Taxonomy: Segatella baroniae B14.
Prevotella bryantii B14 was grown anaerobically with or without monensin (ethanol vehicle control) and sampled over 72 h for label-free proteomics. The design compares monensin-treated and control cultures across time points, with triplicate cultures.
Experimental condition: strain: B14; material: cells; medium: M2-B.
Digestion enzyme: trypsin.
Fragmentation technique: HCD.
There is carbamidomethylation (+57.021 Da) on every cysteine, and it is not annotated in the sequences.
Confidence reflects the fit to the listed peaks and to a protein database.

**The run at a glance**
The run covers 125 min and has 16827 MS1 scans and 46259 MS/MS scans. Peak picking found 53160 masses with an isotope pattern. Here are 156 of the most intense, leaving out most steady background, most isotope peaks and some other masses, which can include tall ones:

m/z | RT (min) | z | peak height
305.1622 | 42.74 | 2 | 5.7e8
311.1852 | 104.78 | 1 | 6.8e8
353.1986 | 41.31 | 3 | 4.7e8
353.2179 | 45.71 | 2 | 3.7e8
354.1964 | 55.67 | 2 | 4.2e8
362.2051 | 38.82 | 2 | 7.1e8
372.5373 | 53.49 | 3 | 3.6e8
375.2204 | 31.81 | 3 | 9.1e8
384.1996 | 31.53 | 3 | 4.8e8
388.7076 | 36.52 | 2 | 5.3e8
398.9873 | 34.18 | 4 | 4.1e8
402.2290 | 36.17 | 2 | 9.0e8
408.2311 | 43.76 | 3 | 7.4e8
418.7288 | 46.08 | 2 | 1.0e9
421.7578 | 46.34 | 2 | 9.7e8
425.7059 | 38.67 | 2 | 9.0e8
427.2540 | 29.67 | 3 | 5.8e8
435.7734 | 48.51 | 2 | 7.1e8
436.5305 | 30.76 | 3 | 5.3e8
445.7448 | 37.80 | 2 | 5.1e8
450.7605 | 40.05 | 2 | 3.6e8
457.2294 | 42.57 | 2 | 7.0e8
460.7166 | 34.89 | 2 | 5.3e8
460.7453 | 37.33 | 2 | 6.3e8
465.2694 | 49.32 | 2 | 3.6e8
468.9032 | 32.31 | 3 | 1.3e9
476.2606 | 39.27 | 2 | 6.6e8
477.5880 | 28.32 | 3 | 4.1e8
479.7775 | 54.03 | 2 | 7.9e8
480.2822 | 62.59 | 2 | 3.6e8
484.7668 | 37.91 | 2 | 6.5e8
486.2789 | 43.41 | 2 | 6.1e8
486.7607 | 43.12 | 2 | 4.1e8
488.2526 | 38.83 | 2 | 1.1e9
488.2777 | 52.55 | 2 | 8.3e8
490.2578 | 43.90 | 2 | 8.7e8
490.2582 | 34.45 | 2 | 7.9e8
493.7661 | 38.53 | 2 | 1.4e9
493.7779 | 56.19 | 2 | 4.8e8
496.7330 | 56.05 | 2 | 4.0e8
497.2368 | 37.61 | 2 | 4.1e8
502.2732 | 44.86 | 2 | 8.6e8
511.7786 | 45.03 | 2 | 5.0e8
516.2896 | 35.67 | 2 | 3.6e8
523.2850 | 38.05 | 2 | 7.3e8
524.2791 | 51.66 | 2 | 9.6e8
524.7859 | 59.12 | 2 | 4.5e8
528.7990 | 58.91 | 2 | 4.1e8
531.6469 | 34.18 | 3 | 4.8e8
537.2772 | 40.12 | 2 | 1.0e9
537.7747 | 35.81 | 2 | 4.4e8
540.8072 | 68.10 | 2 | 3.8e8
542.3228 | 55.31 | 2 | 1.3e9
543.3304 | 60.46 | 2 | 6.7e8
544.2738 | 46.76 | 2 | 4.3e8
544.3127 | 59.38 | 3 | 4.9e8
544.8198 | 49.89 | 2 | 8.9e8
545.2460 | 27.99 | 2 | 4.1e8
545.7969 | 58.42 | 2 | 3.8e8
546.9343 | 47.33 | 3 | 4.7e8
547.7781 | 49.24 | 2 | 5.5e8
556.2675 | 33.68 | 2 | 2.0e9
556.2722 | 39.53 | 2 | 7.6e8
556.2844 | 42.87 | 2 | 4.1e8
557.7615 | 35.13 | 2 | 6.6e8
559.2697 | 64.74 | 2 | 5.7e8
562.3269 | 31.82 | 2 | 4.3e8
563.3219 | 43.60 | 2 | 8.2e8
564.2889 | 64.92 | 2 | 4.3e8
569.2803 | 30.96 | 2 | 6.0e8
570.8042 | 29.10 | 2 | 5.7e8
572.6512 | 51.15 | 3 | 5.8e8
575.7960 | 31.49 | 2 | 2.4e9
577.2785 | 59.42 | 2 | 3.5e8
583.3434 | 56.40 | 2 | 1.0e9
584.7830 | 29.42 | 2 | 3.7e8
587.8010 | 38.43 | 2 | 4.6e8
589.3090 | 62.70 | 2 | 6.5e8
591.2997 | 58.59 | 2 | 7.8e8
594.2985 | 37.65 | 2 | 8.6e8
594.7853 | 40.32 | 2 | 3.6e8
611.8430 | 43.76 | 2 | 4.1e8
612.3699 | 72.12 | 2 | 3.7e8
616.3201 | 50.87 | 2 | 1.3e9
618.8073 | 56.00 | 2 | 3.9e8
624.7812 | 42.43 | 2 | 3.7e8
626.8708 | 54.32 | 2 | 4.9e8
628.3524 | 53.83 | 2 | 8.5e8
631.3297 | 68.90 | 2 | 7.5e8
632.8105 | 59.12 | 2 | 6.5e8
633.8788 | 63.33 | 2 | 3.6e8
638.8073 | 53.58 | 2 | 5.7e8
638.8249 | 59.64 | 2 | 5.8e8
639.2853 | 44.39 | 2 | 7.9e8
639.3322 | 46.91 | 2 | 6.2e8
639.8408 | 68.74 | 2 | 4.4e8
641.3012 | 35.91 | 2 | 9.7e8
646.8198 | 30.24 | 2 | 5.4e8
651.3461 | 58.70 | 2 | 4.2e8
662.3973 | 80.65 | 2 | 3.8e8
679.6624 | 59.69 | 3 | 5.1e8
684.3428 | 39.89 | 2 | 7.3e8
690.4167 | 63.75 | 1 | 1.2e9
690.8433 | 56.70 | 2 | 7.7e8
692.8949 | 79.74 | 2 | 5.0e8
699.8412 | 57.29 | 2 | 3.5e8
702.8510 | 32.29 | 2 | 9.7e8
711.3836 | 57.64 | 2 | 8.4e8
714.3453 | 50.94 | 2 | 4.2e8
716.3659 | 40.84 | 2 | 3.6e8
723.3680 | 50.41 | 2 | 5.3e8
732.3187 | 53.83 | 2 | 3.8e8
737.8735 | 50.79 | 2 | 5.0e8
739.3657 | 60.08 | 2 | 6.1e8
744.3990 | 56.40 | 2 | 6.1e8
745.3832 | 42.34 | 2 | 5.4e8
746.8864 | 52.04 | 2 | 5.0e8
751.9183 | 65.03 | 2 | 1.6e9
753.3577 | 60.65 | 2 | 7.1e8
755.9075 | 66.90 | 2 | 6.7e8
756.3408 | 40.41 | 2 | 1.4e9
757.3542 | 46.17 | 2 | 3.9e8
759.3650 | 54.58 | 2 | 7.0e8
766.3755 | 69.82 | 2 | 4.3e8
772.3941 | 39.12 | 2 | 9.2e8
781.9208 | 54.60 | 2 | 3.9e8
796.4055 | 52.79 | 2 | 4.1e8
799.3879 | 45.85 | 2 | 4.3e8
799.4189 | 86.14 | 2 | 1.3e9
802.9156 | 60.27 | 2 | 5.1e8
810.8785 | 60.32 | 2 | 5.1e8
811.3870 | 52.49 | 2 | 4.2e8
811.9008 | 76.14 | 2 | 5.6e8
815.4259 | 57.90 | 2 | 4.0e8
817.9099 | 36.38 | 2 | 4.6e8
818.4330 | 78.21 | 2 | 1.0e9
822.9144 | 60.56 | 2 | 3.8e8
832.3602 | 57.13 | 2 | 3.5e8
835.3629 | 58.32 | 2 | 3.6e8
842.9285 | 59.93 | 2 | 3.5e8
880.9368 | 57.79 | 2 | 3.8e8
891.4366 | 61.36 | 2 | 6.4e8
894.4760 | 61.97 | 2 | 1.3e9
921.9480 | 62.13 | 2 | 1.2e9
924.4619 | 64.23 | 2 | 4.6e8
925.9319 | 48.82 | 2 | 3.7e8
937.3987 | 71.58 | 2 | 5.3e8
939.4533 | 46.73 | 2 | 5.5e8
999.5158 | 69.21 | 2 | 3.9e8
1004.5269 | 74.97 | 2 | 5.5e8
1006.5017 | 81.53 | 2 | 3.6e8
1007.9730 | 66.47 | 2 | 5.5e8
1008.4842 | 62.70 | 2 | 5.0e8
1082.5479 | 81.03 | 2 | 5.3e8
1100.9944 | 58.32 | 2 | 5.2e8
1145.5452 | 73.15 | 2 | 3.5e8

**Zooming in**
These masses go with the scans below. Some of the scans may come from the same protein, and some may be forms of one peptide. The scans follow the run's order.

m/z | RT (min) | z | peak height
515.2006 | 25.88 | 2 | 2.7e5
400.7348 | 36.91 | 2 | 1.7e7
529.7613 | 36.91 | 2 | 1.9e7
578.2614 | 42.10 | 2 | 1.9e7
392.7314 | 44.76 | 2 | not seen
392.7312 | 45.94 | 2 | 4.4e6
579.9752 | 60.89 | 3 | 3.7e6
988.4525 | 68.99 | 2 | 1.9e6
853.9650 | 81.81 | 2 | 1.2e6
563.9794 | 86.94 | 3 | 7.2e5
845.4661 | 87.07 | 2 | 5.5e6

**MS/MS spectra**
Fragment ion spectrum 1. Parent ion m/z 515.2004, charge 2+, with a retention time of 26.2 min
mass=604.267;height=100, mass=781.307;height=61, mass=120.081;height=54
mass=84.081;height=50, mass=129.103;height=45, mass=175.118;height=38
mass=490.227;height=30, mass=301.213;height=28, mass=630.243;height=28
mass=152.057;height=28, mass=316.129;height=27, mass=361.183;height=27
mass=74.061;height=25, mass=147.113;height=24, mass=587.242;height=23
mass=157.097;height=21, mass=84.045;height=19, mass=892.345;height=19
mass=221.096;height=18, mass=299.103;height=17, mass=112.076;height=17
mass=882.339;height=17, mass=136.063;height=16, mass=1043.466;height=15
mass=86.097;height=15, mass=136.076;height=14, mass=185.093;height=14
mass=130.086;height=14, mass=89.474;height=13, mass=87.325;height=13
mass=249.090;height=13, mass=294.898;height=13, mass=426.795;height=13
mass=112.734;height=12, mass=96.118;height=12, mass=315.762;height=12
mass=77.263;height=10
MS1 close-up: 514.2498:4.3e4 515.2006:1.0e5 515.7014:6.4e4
What it could be: no peptide assigned

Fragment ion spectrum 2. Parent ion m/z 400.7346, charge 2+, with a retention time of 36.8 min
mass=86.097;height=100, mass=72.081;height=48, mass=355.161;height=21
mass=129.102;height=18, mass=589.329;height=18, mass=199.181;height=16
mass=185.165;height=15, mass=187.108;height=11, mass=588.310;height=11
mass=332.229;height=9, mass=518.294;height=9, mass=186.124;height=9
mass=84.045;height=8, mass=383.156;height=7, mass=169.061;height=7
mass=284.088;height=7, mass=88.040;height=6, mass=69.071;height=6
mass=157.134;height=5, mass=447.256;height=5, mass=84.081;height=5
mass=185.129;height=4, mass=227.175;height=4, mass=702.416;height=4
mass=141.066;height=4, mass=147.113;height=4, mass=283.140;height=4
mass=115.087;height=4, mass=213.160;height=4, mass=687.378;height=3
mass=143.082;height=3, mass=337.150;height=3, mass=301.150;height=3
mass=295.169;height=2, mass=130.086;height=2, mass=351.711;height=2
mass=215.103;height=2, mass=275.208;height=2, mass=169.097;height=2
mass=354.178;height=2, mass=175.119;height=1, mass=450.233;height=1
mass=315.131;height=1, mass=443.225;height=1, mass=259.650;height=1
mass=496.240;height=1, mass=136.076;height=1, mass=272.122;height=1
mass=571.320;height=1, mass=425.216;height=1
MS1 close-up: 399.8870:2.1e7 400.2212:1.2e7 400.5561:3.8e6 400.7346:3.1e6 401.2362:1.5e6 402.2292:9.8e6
What it could be: not identified

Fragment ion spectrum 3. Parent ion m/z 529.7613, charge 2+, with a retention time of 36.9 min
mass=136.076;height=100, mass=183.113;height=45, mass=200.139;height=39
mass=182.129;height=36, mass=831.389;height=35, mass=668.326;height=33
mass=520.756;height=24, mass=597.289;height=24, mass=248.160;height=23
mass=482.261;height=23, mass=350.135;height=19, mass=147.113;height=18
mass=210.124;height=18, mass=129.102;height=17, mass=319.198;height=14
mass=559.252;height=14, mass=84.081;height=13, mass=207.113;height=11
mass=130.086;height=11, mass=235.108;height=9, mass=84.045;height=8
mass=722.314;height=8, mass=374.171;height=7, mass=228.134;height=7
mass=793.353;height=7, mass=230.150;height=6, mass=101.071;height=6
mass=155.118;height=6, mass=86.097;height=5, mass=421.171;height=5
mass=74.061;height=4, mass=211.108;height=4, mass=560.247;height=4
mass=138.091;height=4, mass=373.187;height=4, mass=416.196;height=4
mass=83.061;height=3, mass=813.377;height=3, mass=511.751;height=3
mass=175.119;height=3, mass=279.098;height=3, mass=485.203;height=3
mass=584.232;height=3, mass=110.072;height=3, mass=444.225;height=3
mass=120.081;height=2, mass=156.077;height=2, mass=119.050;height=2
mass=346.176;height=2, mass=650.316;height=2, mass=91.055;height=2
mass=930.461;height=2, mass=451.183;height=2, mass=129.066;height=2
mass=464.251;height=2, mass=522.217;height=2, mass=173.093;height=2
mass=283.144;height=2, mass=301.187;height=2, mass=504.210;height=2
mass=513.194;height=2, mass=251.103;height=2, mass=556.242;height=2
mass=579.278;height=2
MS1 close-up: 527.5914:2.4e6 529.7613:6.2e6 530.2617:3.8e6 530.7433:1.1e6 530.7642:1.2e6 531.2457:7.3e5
What it could be:
- QVYADYATK (confidence 0.99)
From: Thioredoxin family protein (PBR_1067, D8DUP7, Segatella baroniae)
Peak labels: [(74.06, "imm(T)"), (84.05, "imm(Q-NH3)"), (84.08, "imm(K-NH3)"), (101.07, "a1"), (129.10, "y1-H2O"), (130.09, "y1-NH3"), (136.08, "imm(Y)"), (147.11, "y1"), (173.09, "internal-AT"), (200.14, "a2"), (207.11, "internal-YA-CO"), (210.12, "b2-H2O"), (211.11, "b2-NH3"), (228.13, "b2"), (230.15, "y2-H2O"), (235.11, "internal-YA"), (248.16, "y2"), (251.10, "internal-DY-CO"), (279.10, "internal-DY"), (301.19, "y3-H2O"), (319.20, "y3"), (350.14, "internal-YAD"), (373.19, "b3-H2O"), (374.17, "b3-NH3"), (416.20, "y7 2+"), (421.17, "internal-ADYA"), (444.23, "b4-H2O"), (451.18, "internal-DYAT"), (464.25, "y4-H2O"), (482.26, "y4"), (520.76, "p-H2O 2+"), (559.25, "b5-H2O"), (579.28, "y5-H2O"), (597.29, "y5"), (650.32, "y6-H2O"), (668.33, "y6"), (722.31, "b6-H2O"), (793.35, "b7-H2O"), (813.38, "y7-H2O"), (831.39, "y7"), (930.46, "y8")]

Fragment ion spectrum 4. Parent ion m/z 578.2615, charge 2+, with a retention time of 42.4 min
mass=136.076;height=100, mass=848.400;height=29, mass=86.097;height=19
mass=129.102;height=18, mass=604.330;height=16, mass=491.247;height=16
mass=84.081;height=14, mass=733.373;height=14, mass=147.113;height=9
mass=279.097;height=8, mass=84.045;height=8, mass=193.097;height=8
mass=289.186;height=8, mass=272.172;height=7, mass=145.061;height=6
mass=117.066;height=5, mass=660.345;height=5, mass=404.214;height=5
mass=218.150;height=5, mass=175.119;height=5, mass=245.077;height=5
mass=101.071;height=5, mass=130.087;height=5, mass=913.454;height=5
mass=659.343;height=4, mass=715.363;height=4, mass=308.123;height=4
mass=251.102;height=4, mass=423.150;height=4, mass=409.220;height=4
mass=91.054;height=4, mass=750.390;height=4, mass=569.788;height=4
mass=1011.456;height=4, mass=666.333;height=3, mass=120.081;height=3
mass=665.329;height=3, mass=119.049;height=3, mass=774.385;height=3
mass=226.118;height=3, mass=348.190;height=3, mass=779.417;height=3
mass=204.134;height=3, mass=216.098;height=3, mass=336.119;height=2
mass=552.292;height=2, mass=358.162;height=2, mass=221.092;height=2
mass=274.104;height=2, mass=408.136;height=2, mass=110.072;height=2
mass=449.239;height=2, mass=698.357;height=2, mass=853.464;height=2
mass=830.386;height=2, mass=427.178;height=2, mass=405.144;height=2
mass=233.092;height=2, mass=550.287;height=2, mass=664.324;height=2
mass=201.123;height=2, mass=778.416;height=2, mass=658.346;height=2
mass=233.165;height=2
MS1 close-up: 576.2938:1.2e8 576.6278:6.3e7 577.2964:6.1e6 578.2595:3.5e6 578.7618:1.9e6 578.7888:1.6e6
What it could be:
- SGYDELSDAAK (confidence 0.99)
From: Thioredoxin family protein (PBR_1067, D8DUP7, Segatella baroniae)
Peak labels: [(84.05, "imm(E-H2O)"), (84.08, "imm(K-NH3)"), (86.10, "imm(L/I)"), (117.07, "a2"), (129.10, "y1-H2O"), (130.09, "y1-NH3"), (136.08, "imm(Y)"), (145.06, "b2"), (147.11, "y1"), (193.10, "internal-GY-CO"), (201.12, "y2-NH3"), (218.15, "y2"), (221.09, "internal-GY"), (245.08, "internal-DE"), (251.10, "internal-YD-CO"), (274.10, "internal-SDA"), (279.10, "internal-YD"), (289.19, "y3"), (308.12, "b3"), (336.12, "internal-GYD"), (358.16, "internal-DEL"), (404.21, "y4"), (405.14, "b4-H2O"), (423.15, "b4"), (491.25, "y5"), (604.33, "y6"), (715.36, "y7-H2O"), (733.37, "y7"), (830.39, "y8-H2O"), (848.40, "y8"), (1011.46, "y9")]

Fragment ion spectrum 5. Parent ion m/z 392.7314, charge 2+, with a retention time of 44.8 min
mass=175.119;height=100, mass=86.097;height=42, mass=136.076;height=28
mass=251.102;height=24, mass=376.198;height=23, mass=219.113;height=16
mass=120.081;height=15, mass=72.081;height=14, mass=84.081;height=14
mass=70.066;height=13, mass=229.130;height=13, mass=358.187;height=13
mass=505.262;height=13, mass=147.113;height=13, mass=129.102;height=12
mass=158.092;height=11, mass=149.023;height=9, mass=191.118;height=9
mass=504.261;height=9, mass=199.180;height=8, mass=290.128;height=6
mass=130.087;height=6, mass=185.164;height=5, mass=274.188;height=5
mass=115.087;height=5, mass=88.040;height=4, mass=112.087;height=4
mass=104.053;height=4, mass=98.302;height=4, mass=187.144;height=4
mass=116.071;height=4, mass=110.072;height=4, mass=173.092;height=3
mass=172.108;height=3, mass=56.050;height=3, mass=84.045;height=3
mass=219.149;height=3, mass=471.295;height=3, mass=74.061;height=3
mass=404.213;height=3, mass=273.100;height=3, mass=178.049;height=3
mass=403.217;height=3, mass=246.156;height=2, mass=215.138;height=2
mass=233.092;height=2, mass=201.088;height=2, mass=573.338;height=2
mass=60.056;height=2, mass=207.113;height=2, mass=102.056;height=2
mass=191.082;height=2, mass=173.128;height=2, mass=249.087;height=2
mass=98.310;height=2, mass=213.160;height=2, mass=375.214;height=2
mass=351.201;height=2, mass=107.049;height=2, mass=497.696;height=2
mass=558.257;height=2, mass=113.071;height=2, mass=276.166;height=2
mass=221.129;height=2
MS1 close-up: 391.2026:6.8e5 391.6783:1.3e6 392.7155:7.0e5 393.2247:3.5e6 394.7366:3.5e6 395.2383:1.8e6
What it could be:
- AEIPNLK (confidence 0.75)
- something unlisted (confidence 0.25)
From: Thioredoxin family protein (PBR_1067, D8DUP7, Segatella baroniae), if the peptide is right
Peak labels: [(70.07, "imm(P)"), (84.05, "imm(E-H2O)"), (84.08, "imm(K-NH3)"), (86.10, "imm(L/I)"), (102.06, "imm(E)"), (129.10, "y1-H2O"), (130.09, "y1-NH3"), (147.11, "y1"), (173.09, "a2"), (201.09, "b2"), (471.30, "y4")]

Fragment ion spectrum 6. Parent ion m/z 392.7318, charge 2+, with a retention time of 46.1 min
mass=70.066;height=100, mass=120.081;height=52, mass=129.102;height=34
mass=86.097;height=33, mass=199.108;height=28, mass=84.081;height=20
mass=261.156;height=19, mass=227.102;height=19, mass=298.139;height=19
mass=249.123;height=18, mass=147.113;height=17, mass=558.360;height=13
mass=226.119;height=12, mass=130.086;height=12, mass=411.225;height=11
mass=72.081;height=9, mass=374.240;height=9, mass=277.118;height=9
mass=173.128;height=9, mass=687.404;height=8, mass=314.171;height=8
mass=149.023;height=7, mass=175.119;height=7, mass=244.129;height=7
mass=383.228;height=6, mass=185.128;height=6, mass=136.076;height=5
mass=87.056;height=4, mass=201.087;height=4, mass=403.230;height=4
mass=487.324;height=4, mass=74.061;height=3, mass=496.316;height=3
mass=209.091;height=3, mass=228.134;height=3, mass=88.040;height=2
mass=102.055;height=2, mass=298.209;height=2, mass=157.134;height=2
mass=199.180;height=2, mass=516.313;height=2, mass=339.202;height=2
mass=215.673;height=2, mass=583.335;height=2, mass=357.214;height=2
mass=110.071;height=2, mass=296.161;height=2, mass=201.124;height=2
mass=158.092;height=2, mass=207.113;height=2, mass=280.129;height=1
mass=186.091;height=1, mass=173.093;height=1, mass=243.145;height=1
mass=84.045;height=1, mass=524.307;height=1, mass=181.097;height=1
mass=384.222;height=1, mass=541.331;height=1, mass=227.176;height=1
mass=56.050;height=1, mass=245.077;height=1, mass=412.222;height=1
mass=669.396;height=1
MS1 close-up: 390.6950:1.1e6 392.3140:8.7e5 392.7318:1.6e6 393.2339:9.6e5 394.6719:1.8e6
What it could be:
- AEIPLNK (confidence 0.65)
- AEIPNLK (confidence 0.10)
- something unlisted (confidence 0.25)
The order of two neighbouring residues is in doubt.
Peak labels (best match): [(70.07, "imm(P)"), (84.05, "imm(E-H2O)"), (84.08, "imm(K-NH3)"), (86.10, "imm(L/I)"), (87.06, "imm(N)"), (102.06, "imm(E)"), (129.10, "y1-H2O"), (130.09, "y1-NH3"), (147.11, "y1"), (173.09, "a2"), (201.09, "b2"), (243.15, "y2-H2O"), (244.13, "y2-NH3"), (261.16, "y2"), (296.16, "b3-H2O"), (314.17, "b3"), (357.21, "y6 2+"), (374.24, "y3"), (383.23, "a4"), (384.22, "p-NH3 2+"), (411.23, "b4"), (496.32, "a5"), (524.31, "b5")]

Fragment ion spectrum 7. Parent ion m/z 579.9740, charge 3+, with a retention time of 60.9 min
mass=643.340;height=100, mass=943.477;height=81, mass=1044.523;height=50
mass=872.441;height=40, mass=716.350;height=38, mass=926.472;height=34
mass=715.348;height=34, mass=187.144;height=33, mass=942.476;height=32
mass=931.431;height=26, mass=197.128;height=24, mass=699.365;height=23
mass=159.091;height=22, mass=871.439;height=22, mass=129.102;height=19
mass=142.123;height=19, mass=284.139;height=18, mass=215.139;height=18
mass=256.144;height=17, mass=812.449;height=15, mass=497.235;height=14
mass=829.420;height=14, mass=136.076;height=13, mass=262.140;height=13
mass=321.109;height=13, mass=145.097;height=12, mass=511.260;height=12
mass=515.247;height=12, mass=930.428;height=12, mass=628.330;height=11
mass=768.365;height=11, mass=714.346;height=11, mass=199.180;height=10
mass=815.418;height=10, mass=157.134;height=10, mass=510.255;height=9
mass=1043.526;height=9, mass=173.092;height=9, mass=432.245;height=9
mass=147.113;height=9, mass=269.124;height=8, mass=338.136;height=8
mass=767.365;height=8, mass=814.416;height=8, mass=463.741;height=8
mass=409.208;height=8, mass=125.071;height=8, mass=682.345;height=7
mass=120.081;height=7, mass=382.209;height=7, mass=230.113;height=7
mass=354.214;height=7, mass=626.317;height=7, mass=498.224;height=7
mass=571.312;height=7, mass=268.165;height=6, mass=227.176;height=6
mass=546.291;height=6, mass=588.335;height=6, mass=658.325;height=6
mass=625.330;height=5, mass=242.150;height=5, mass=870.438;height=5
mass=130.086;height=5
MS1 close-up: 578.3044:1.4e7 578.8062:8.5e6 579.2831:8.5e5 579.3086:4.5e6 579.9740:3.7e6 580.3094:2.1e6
What it could be:
- ALKEEQLPWPNGIDK (confidence 0.99)
From: Thioredoxin family protein (PBR_1067, D8DUP7, Segatella baroniae)
Peak labels: [(129.10, "y1-H2O"), (130.09, "y1-NH3"), (147.11, "y1"), (157.13, "a2"), (159.09, "imm(W)"), (262.14, "y2"), (269.12, "internal-PNG"), (382.21, "internal-PNGI"), (432.25, "y4"), (463.74, "y8 2+"), (497.24, "internal-PNGID"), (515.25, "internal-KEEQ"), (546.29, "y5"), (571.31, "b5"), (625.33, "y6-H2O"), (626.32, "y6-NH3"), (643.34, "y6"), (699.37, "b6"), (812.45, "b7"), (829.42, "y7"), (926.47, "y8")]

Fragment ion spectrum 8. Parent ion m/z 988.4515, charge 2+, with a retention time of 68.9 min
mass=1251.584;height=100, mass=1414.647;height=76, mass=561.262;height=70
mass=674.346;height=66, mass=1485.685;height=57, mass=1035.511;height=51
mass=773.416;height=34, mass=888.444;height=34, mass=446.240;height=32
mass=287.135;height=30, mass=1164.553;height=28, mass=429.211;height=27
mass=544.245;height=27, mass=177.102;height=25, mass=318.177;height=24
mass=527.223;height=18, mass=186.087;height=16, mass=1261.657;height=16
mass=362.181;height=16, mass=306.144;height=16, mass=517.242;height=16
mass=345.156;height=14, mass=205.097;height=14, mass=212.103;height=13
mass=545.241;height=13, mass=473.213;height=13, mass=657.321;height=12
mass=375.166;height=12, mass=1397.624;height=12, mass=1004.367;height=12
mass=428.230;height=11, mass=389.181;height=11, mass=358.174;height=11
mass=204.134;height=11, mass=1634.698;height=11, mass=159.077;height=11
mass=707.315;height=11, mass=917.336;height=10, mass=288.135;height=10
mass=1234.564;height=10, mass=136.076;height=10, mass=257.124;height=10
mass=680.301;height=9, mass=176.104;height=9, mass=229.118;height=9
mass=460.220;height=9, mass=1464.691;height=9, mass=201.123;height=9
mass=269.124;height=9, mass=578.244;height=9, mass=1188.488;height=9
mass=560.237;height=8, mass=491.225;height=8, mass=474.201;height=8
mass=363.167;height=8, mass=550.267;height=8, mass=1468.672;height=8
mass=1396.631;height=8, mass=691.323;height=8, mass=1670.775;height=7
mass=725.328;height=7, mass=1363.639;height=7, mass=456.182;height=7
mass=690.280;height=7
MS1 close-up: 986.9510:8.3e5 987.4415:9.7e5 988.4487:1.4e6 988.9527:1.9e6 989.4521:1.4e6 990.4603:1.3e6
What it could be:
- GFTGQAYSEFDVLDQNGK (confidence 0.99)
From: Thioredoxin family protein (PBR_1067, D8DUP7, Segatella baroniae)
Peak labels: [(136.08, "imm(Y)"), (159.08, "internal-TG"), (177.10, "a2"), (186.09, "internal-GQ"), (201.12, "internal-LD-CO"), (204.13, "y2"), (205.10, "b2"), (229.12, "internal-LD"), (257.12, "internal-GQA"), (269.12, "internal-TGQ-H2O"), (287.14, "internal-TGQ"), (288.14, "b3-H2O"), (306.14, "b3"), (318.18, "y3"), (345.16, "b4-H2O"), (358.17, "internal-TGQA"), (363.17, "b4"), (429.21, "y4-NH3"), (446.24, "y4"), (473.21, "b5-H2O"), (474.20, "b5-NH3"), (491.23, "b5"), (545.24, "b6-NH3"), (561.26, "y5"), (657.32, "y6-NH3"), (674.35, "y6"), (707.32, "b7-H2O"), (725.33, "b7"), (773.42, "y7"), (888.44, "y8"), (1035.51, "y9"), (1164.55, "y10"), (1234.56, "y11-NH3"), (1251.58, "y11"), (1396.63, "y12-H2O"), (1397.62, "y12-H2O isotope"), (1414.65, "y12"), (1468.67, "y13-NH3"), (1485.69, "y13"), (1670.78, "y15")]

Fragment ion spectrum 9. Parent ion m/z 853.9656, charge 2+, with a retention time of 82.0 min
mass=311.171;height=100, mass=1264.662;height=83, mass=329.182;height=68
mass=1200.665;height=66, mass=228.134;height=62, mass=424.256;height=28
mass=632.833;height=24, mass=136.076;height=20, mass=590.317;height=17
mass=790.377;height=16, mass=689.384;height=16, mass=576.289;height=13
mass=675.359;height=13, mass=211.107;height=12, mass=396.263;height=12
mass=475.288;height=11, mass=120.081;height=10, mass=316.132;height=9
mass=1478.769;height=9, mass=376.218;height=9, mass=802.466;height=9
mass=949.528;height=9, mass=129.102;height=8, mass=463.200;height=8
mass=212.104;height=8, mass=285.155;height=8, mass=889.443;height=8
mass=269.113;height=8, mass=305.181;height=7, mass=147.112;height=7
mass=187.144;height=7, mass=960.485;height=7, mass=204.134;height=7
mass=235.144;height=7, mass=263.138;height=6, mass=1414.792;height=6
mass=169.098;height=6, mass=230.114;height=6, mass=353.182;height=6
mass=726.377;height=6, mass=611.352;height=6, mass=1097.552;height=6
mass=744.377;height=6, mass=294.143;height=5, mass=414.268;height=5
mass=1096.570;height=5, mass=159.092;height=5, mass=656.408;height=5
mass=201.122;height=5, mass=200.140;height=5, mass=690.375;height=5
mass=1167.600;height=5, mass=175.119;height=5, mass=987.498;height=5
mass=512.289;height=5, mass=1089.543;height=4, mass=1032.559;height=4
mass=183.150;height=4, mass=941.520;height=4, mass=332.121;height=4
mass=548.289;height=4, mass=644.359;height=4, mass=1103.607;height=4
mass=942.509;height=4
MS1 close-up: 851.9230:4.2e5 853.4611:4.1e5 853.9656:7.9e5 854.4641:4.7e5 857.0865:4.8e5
What it could be:
- VQTIPAM(ox)FLVDVATGK via the M+1 peak (confidence 0.99)
From: Thioredoxin family protein (PBR_1067, D8DUP7, Segatella baroniae)
Peak labels: [(120.08, "imm(F)"), (129.10, "y1-H2O"), (147.11, "y1"), (169.10, "internal-PA"), (200.14, "a2"), (204.13, "y2"), (211.11, "b2-NH3"), (212.10, "internal-QT-H2O"), (228.13, "b2"), (230.11, "internal-QT"), (305.18, "y3"), (311.17, "b3-H2O"), (316.13, "internal-PAM(ox)"), (329.18, "b3"), (376.22, "y4"), (424.26, "b4-H2O"), (463.20, "internal-PAM(ox)F"), (475.29, "y5"), (576.29, "internal-PAM(ox)FL"), (590.32, "y6"), (632.83, "y12 2+"), (689.38, "y7"), (802.47, "y8"), (949.53, "y9"), (1096.57, "y10"), (1103.61, "y11-CH4SO"), (1167.60, "y11"), (1200.67, "y12-CH4SO"), (1264.66, "y12"), (1414.79, "y14-CH4SO")]

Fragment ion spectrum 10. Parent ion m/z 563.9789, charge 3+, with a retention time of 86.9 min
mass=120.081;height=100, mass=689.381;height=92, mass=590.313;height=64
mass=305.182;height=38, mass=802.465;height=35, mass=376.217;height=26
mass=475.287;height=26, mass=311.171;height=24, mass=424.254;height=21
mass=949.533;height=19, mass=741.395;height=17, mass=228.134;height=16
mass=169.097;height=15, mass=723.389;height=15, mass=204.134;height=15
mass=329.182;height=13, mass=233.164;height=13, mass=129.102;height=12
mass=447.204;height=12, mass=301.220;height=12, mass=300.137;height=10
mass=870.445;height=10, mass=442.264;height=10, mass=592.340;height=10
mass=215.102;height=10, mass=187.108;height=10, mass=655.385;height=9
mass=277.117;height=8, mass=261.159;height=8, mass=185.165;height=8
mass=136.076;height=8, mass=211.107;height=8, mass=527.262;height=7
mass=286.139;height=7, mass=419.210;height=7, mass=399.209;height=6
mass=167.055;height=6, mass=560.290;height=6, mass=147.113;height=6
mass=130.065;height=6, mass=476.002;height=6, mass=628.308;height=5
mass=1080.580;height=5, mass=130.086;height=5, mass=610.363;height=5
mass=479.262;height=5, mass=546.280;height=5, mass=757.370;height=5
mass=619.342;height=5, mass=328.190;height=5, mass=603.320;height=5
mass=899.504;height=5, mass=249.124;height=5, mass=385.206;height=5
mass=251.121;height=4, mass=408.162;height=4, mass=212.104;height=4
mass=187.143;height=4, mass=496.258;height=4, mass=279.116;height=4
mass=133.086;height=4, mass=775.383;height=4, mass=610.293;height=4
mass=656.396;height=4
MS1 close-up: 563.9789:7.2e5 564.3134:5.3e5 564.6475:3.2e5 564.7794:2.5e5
What it could be:
- VQTIPAMFLVDVATGK (confidence 0.99)
From: Thioredoxin family protein (PBR_1067, D8DUP7, Segatella baroniae)
Peak labels: [(120.08, "imm(F)"), (129.10, "y1-H2O"), (130.09, "y1-NH3"), (147.11, "y1"), (169.10, "internal-PA"), (187.11, "y2-NH3"), (204.13, "y2"), (211.11, "b2-NH3"), (215.10, "internal-VD"), (228.13, "b2"), (233.16, "internal-FL-CO"), (251.12, "internal-MF-CO"), (261.16, "internal-FL"), (279.12, "internal-MF"), (286.14, "internal-DVA"), (300.14, "internal-PAM"), (305.18, "y3"), (311.17, "b3-H2O"), (329.18, "b3"), (376.22, "y4"), (385.21, "internal-VDVA"), (424.25, "b4-H2O"), (442.26, "b4"), (447.20, "internal-PAMF"), (475.29, "y5"), (560.29, "internal-PAMFL"), (590.31, "y6"), (592.34, "b6-H2O"), (689.38, "y7"), (723.39, "b7-H2O"), (741.40, "b7"), (802.47, "y8"), (870.45, "b8-H2O"), (949.53, "y9"), (1080.58, "y10")]

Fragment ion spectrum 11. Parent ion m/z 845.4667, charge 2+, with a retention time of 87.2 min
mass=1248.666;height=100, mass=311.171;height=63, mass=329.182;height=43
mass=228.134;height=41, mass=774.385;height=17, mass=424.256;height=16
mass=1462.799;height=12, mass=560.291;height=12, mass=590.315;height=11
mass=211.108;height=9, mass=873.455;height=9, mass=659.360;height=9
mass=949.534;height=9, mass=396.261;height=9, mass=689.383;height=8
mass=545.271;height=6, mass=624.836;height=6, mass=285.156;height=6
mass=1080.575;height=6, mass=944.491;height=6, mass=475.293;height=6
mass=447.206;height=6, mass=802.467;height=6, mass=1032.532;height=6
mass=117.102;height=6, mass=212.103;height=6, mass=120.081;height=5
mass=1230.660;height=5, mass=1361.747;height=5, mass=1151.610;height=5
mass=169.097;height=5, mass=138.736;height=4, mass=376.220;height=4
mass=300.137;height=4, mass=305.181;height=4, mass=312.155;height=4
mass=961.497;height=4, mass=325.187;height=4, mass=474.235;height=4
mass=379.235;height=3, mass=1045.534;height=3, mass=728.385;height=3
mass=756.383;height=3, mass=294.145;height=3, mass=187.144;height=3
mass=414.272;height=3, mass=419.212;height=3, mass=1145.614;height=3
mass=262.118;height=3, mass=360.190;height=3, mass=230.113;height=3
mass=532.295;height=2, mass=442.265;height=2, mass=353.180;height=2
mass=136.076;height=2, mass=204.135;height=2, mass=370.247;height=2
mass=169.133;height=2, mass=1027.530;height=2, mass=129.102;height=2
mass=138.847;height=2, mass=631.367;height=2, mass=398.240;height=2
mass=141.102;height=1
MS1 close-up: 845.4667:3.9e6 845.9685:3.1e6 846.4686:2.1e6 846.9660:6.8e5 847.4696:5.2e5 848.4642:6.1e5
Same neutral mass as scan 10, in a different charge state and at about the same time. The peaks in common include that scan's y2, y3, y4, y6, y7, y8, y9 and y10.
What it could be:
- VQTIPAMFLVDVATGK (confidence 0.99)
From: Thioredoxin family protein (PBR_1067, D8DUP7, Segatella baroniae)
Peak labels: [(120.08, "imm(F)"), (129.10, "y1-H2O"), (141.10, "internal-PA-CO"), (169.10, "internal-PA"), (204.14, "y2"), (211.11, "b2-NH3"), (212.10, "internal-QT-H2O"), (228.13, "b2"), (230.11, "internal-QT"), (300.14, "internal-PAM"), (305.18, "y3"), (311.17, "b3-H2O"), (312.16, "b3-NH3"), (329.18, "b3"), (376.22, "y4"), (414.27, "a4"), (424.26, "b4-H2O"), (442.27, "b4"), (447.21, "internal-PAMF"), (560.29, "internal-PAMFL"), (590.32, "y6"), (624.84, "y12 2+"), (659.36, "internal-PAMFLV"), (689.38, "y7"), (802.47, "y8"), (949.53, "y9"), (1080.58, "y10"), (1151.61, "y11"), (1230.66, "y12-H2O"), (1248.67, "y12"), (1361.75, "y13"), (1462.80, "y14")]

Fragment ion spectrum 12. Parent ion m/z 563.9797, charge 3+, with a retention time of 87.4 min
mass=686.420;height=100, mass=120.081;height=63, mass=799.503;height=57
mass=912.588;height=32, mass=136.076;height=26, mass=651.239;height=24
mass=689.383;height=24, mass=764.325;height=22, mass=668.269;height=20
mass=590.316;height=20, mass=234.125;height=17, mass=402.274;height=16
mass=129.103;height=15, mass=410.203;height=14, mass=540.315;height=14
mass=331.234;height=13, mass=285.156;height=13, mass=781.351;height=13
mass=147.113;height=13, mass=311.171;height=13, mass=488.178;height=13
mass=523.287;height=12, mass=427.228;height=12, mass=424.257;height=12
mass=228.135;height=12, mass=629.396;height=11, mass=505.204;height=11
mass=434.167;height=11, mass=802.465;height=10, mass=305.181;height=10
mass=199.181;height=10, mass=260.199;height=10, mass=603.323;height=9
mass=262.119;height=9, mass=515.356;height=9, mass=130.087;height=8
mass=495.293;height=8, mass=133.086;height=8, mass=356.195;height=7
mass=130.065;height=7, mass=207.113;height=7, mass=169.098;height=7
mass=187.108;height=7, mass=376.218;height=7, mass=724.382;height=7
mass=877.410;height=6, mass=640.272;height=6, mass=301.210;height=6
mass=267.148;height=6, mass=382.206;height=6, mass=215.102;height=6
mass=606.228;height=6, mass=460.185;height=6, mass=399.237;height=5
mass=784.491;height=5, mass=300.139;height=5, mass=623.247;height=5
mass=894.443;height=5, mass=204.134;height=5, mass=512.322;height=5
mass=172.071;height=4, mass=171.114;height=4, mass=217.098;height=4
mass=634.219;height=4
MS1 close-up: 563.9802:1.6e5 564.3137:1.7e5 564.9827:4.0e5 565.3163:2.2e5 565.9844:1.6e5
Same neutral mass as scan 11, in a different charge state and at about the same time. Recurring here: that scan's b2, y2, y3, y4, y6, y7 and y8.
What it could be:
- VQTIPAMFLVDVATGK (confidence 0.99)
From: Thioredoxin family protein (PBR_1067, D8DUP7, Segatella baroniae)
Peak labels: [(120.08, "imm(F)"), (129.10, "y1-H2O"), (130.09, "y1-NH3"), (147.11, "y1"), (187.11, "y2-NH3"), (204.13, "y2"), (228.14, "b2"), (300.14, "internal-PAM"), (305.18, "y3"), (311.17, "b3-H2O"), (376.22, "y4"), (424.26, "b4-H2O"), (590.32, "y6"), (689.38, "y7"), (724.38, "b7-NH3"), (802.47, "y8")]

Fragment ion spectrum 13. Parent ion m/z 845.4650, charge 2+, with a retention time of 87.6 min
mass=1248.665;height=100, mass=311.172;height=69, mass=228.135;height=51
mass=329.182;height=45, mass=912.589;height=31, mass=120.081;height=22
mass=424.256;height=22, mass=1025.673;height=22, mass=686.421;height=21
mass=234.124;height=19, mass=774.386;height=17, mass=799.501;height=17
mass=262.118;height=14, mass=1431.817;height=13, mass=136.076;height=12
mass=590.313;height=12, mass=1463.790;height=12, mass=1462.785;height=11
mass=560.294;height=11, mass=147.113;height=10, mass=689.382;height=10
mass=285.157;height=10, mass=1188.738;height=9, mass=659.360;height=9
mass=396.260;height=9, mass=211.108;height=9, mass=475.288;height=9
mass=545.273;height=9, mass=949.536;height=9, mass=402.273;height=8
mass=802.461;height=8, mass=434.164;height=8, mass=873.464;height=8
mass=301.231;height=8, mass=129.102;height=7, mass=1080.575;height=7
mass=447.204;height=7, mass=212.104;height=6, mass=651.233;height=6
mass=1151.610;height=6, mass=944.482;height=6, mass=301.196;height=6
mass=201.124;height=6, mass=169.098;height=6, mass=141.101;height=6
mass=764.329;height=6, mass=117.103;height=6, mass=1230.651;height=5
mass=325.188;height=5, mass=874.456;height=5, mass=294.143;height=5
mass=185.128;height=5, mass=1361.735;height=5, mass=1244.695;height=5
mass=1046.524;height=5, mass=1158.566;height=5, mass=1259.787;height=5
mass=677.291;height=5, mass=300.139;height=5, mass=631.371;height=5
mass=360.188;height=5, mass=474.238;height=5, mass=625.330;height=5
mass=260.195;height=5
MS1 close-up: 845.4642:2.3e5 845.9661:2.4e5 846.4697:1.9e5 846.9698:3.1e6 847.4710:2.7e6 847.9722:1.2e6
Same neutral mass as scan 10, at another charge. The peaks in common include that scan's b3, y1, y5, y6, y7, y8, y9 and y10.
What it could be:
- VQTIPAMFLVDVATGK (confidence 0.99)
From: Thioredoxin family protein (PBR_1067, D8DUP7, Segatella baroniae)
Peak labels: [(120.08, "imm(F)"), (129.10, "y1-H2O"), (141.10, "internal-PA-CO"), (147.11, "y1"), (169.10, "internal-PA"), (211.11, "b2-NH3"), (228.14, "b2"), (300.14, "internal-PAM"), (311.17, "b3-H2O"), (329.18, "b3"), (424.26, "b4-H2O"), (447.20, "internal-PAMF"), (475.29, "y5"), (590.31, "y6"), (659.36, "internal-PAMFLV"), (689.38, "y7"), (802.46, "y8"), (949.54, "y9"), (1080.58, "y10"), (1151.61, "y11"), (1230.65, "y12-H2O"), (1248.67, "y12"), (1361.74, "y13"), (1462.79, "y14"), (1463.79, "y14 isotope")]

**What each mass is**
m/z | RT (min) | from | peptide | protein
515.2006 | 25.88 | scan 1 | unassigned | -
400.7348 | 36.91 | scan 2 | unassigned | -
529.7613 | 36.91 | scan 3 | QVYADYATK | Thioredoxin family protein (D8DUP7)
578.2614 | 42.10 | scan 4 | SGYDELSDAAK | Thioredoxin family protein (D8DUP7)
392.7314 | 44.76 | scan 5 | AEIPNLK (uncertain) | Thioredoxin family protein (D8DUP7), if the peptide is right
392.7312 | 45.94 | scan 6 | AEIPLNK (uncertain) | -
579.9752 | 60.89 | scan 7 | ALKEEQLPWPNGIDK | Thioredoxin family protein (D8DUP7)
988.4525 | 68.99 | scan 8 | GFTGQAYSEFDVLDQNGK | Thioredoxin family protein (D8DUP7)
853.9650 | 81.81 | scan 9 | VQTIPAM(ox)FLVDVATGK via the M+1 peak | Thioredoxin family protein (D8DUP7)
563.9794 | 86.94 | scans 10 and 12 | VQTIPAMFLVDVATGK | Thioredoxin family protein (D8DUP7)
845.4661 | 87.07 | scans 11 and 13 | VQTIPAMFLVDVATGK | Thioredoxin family protein (D8DUP7)

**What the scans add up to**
- Scans 3, 4, 7, 8, 9, 10, 11, 12 and 13: 5 peptides of Thioredoxin family protein (PBR_1067, D8DUP7, Segatella baroniae). These scans cover residues 227-237, 253-270, 305-313, 332-346 and 355-370 of its 390 residues. Scan 5 may belong here too.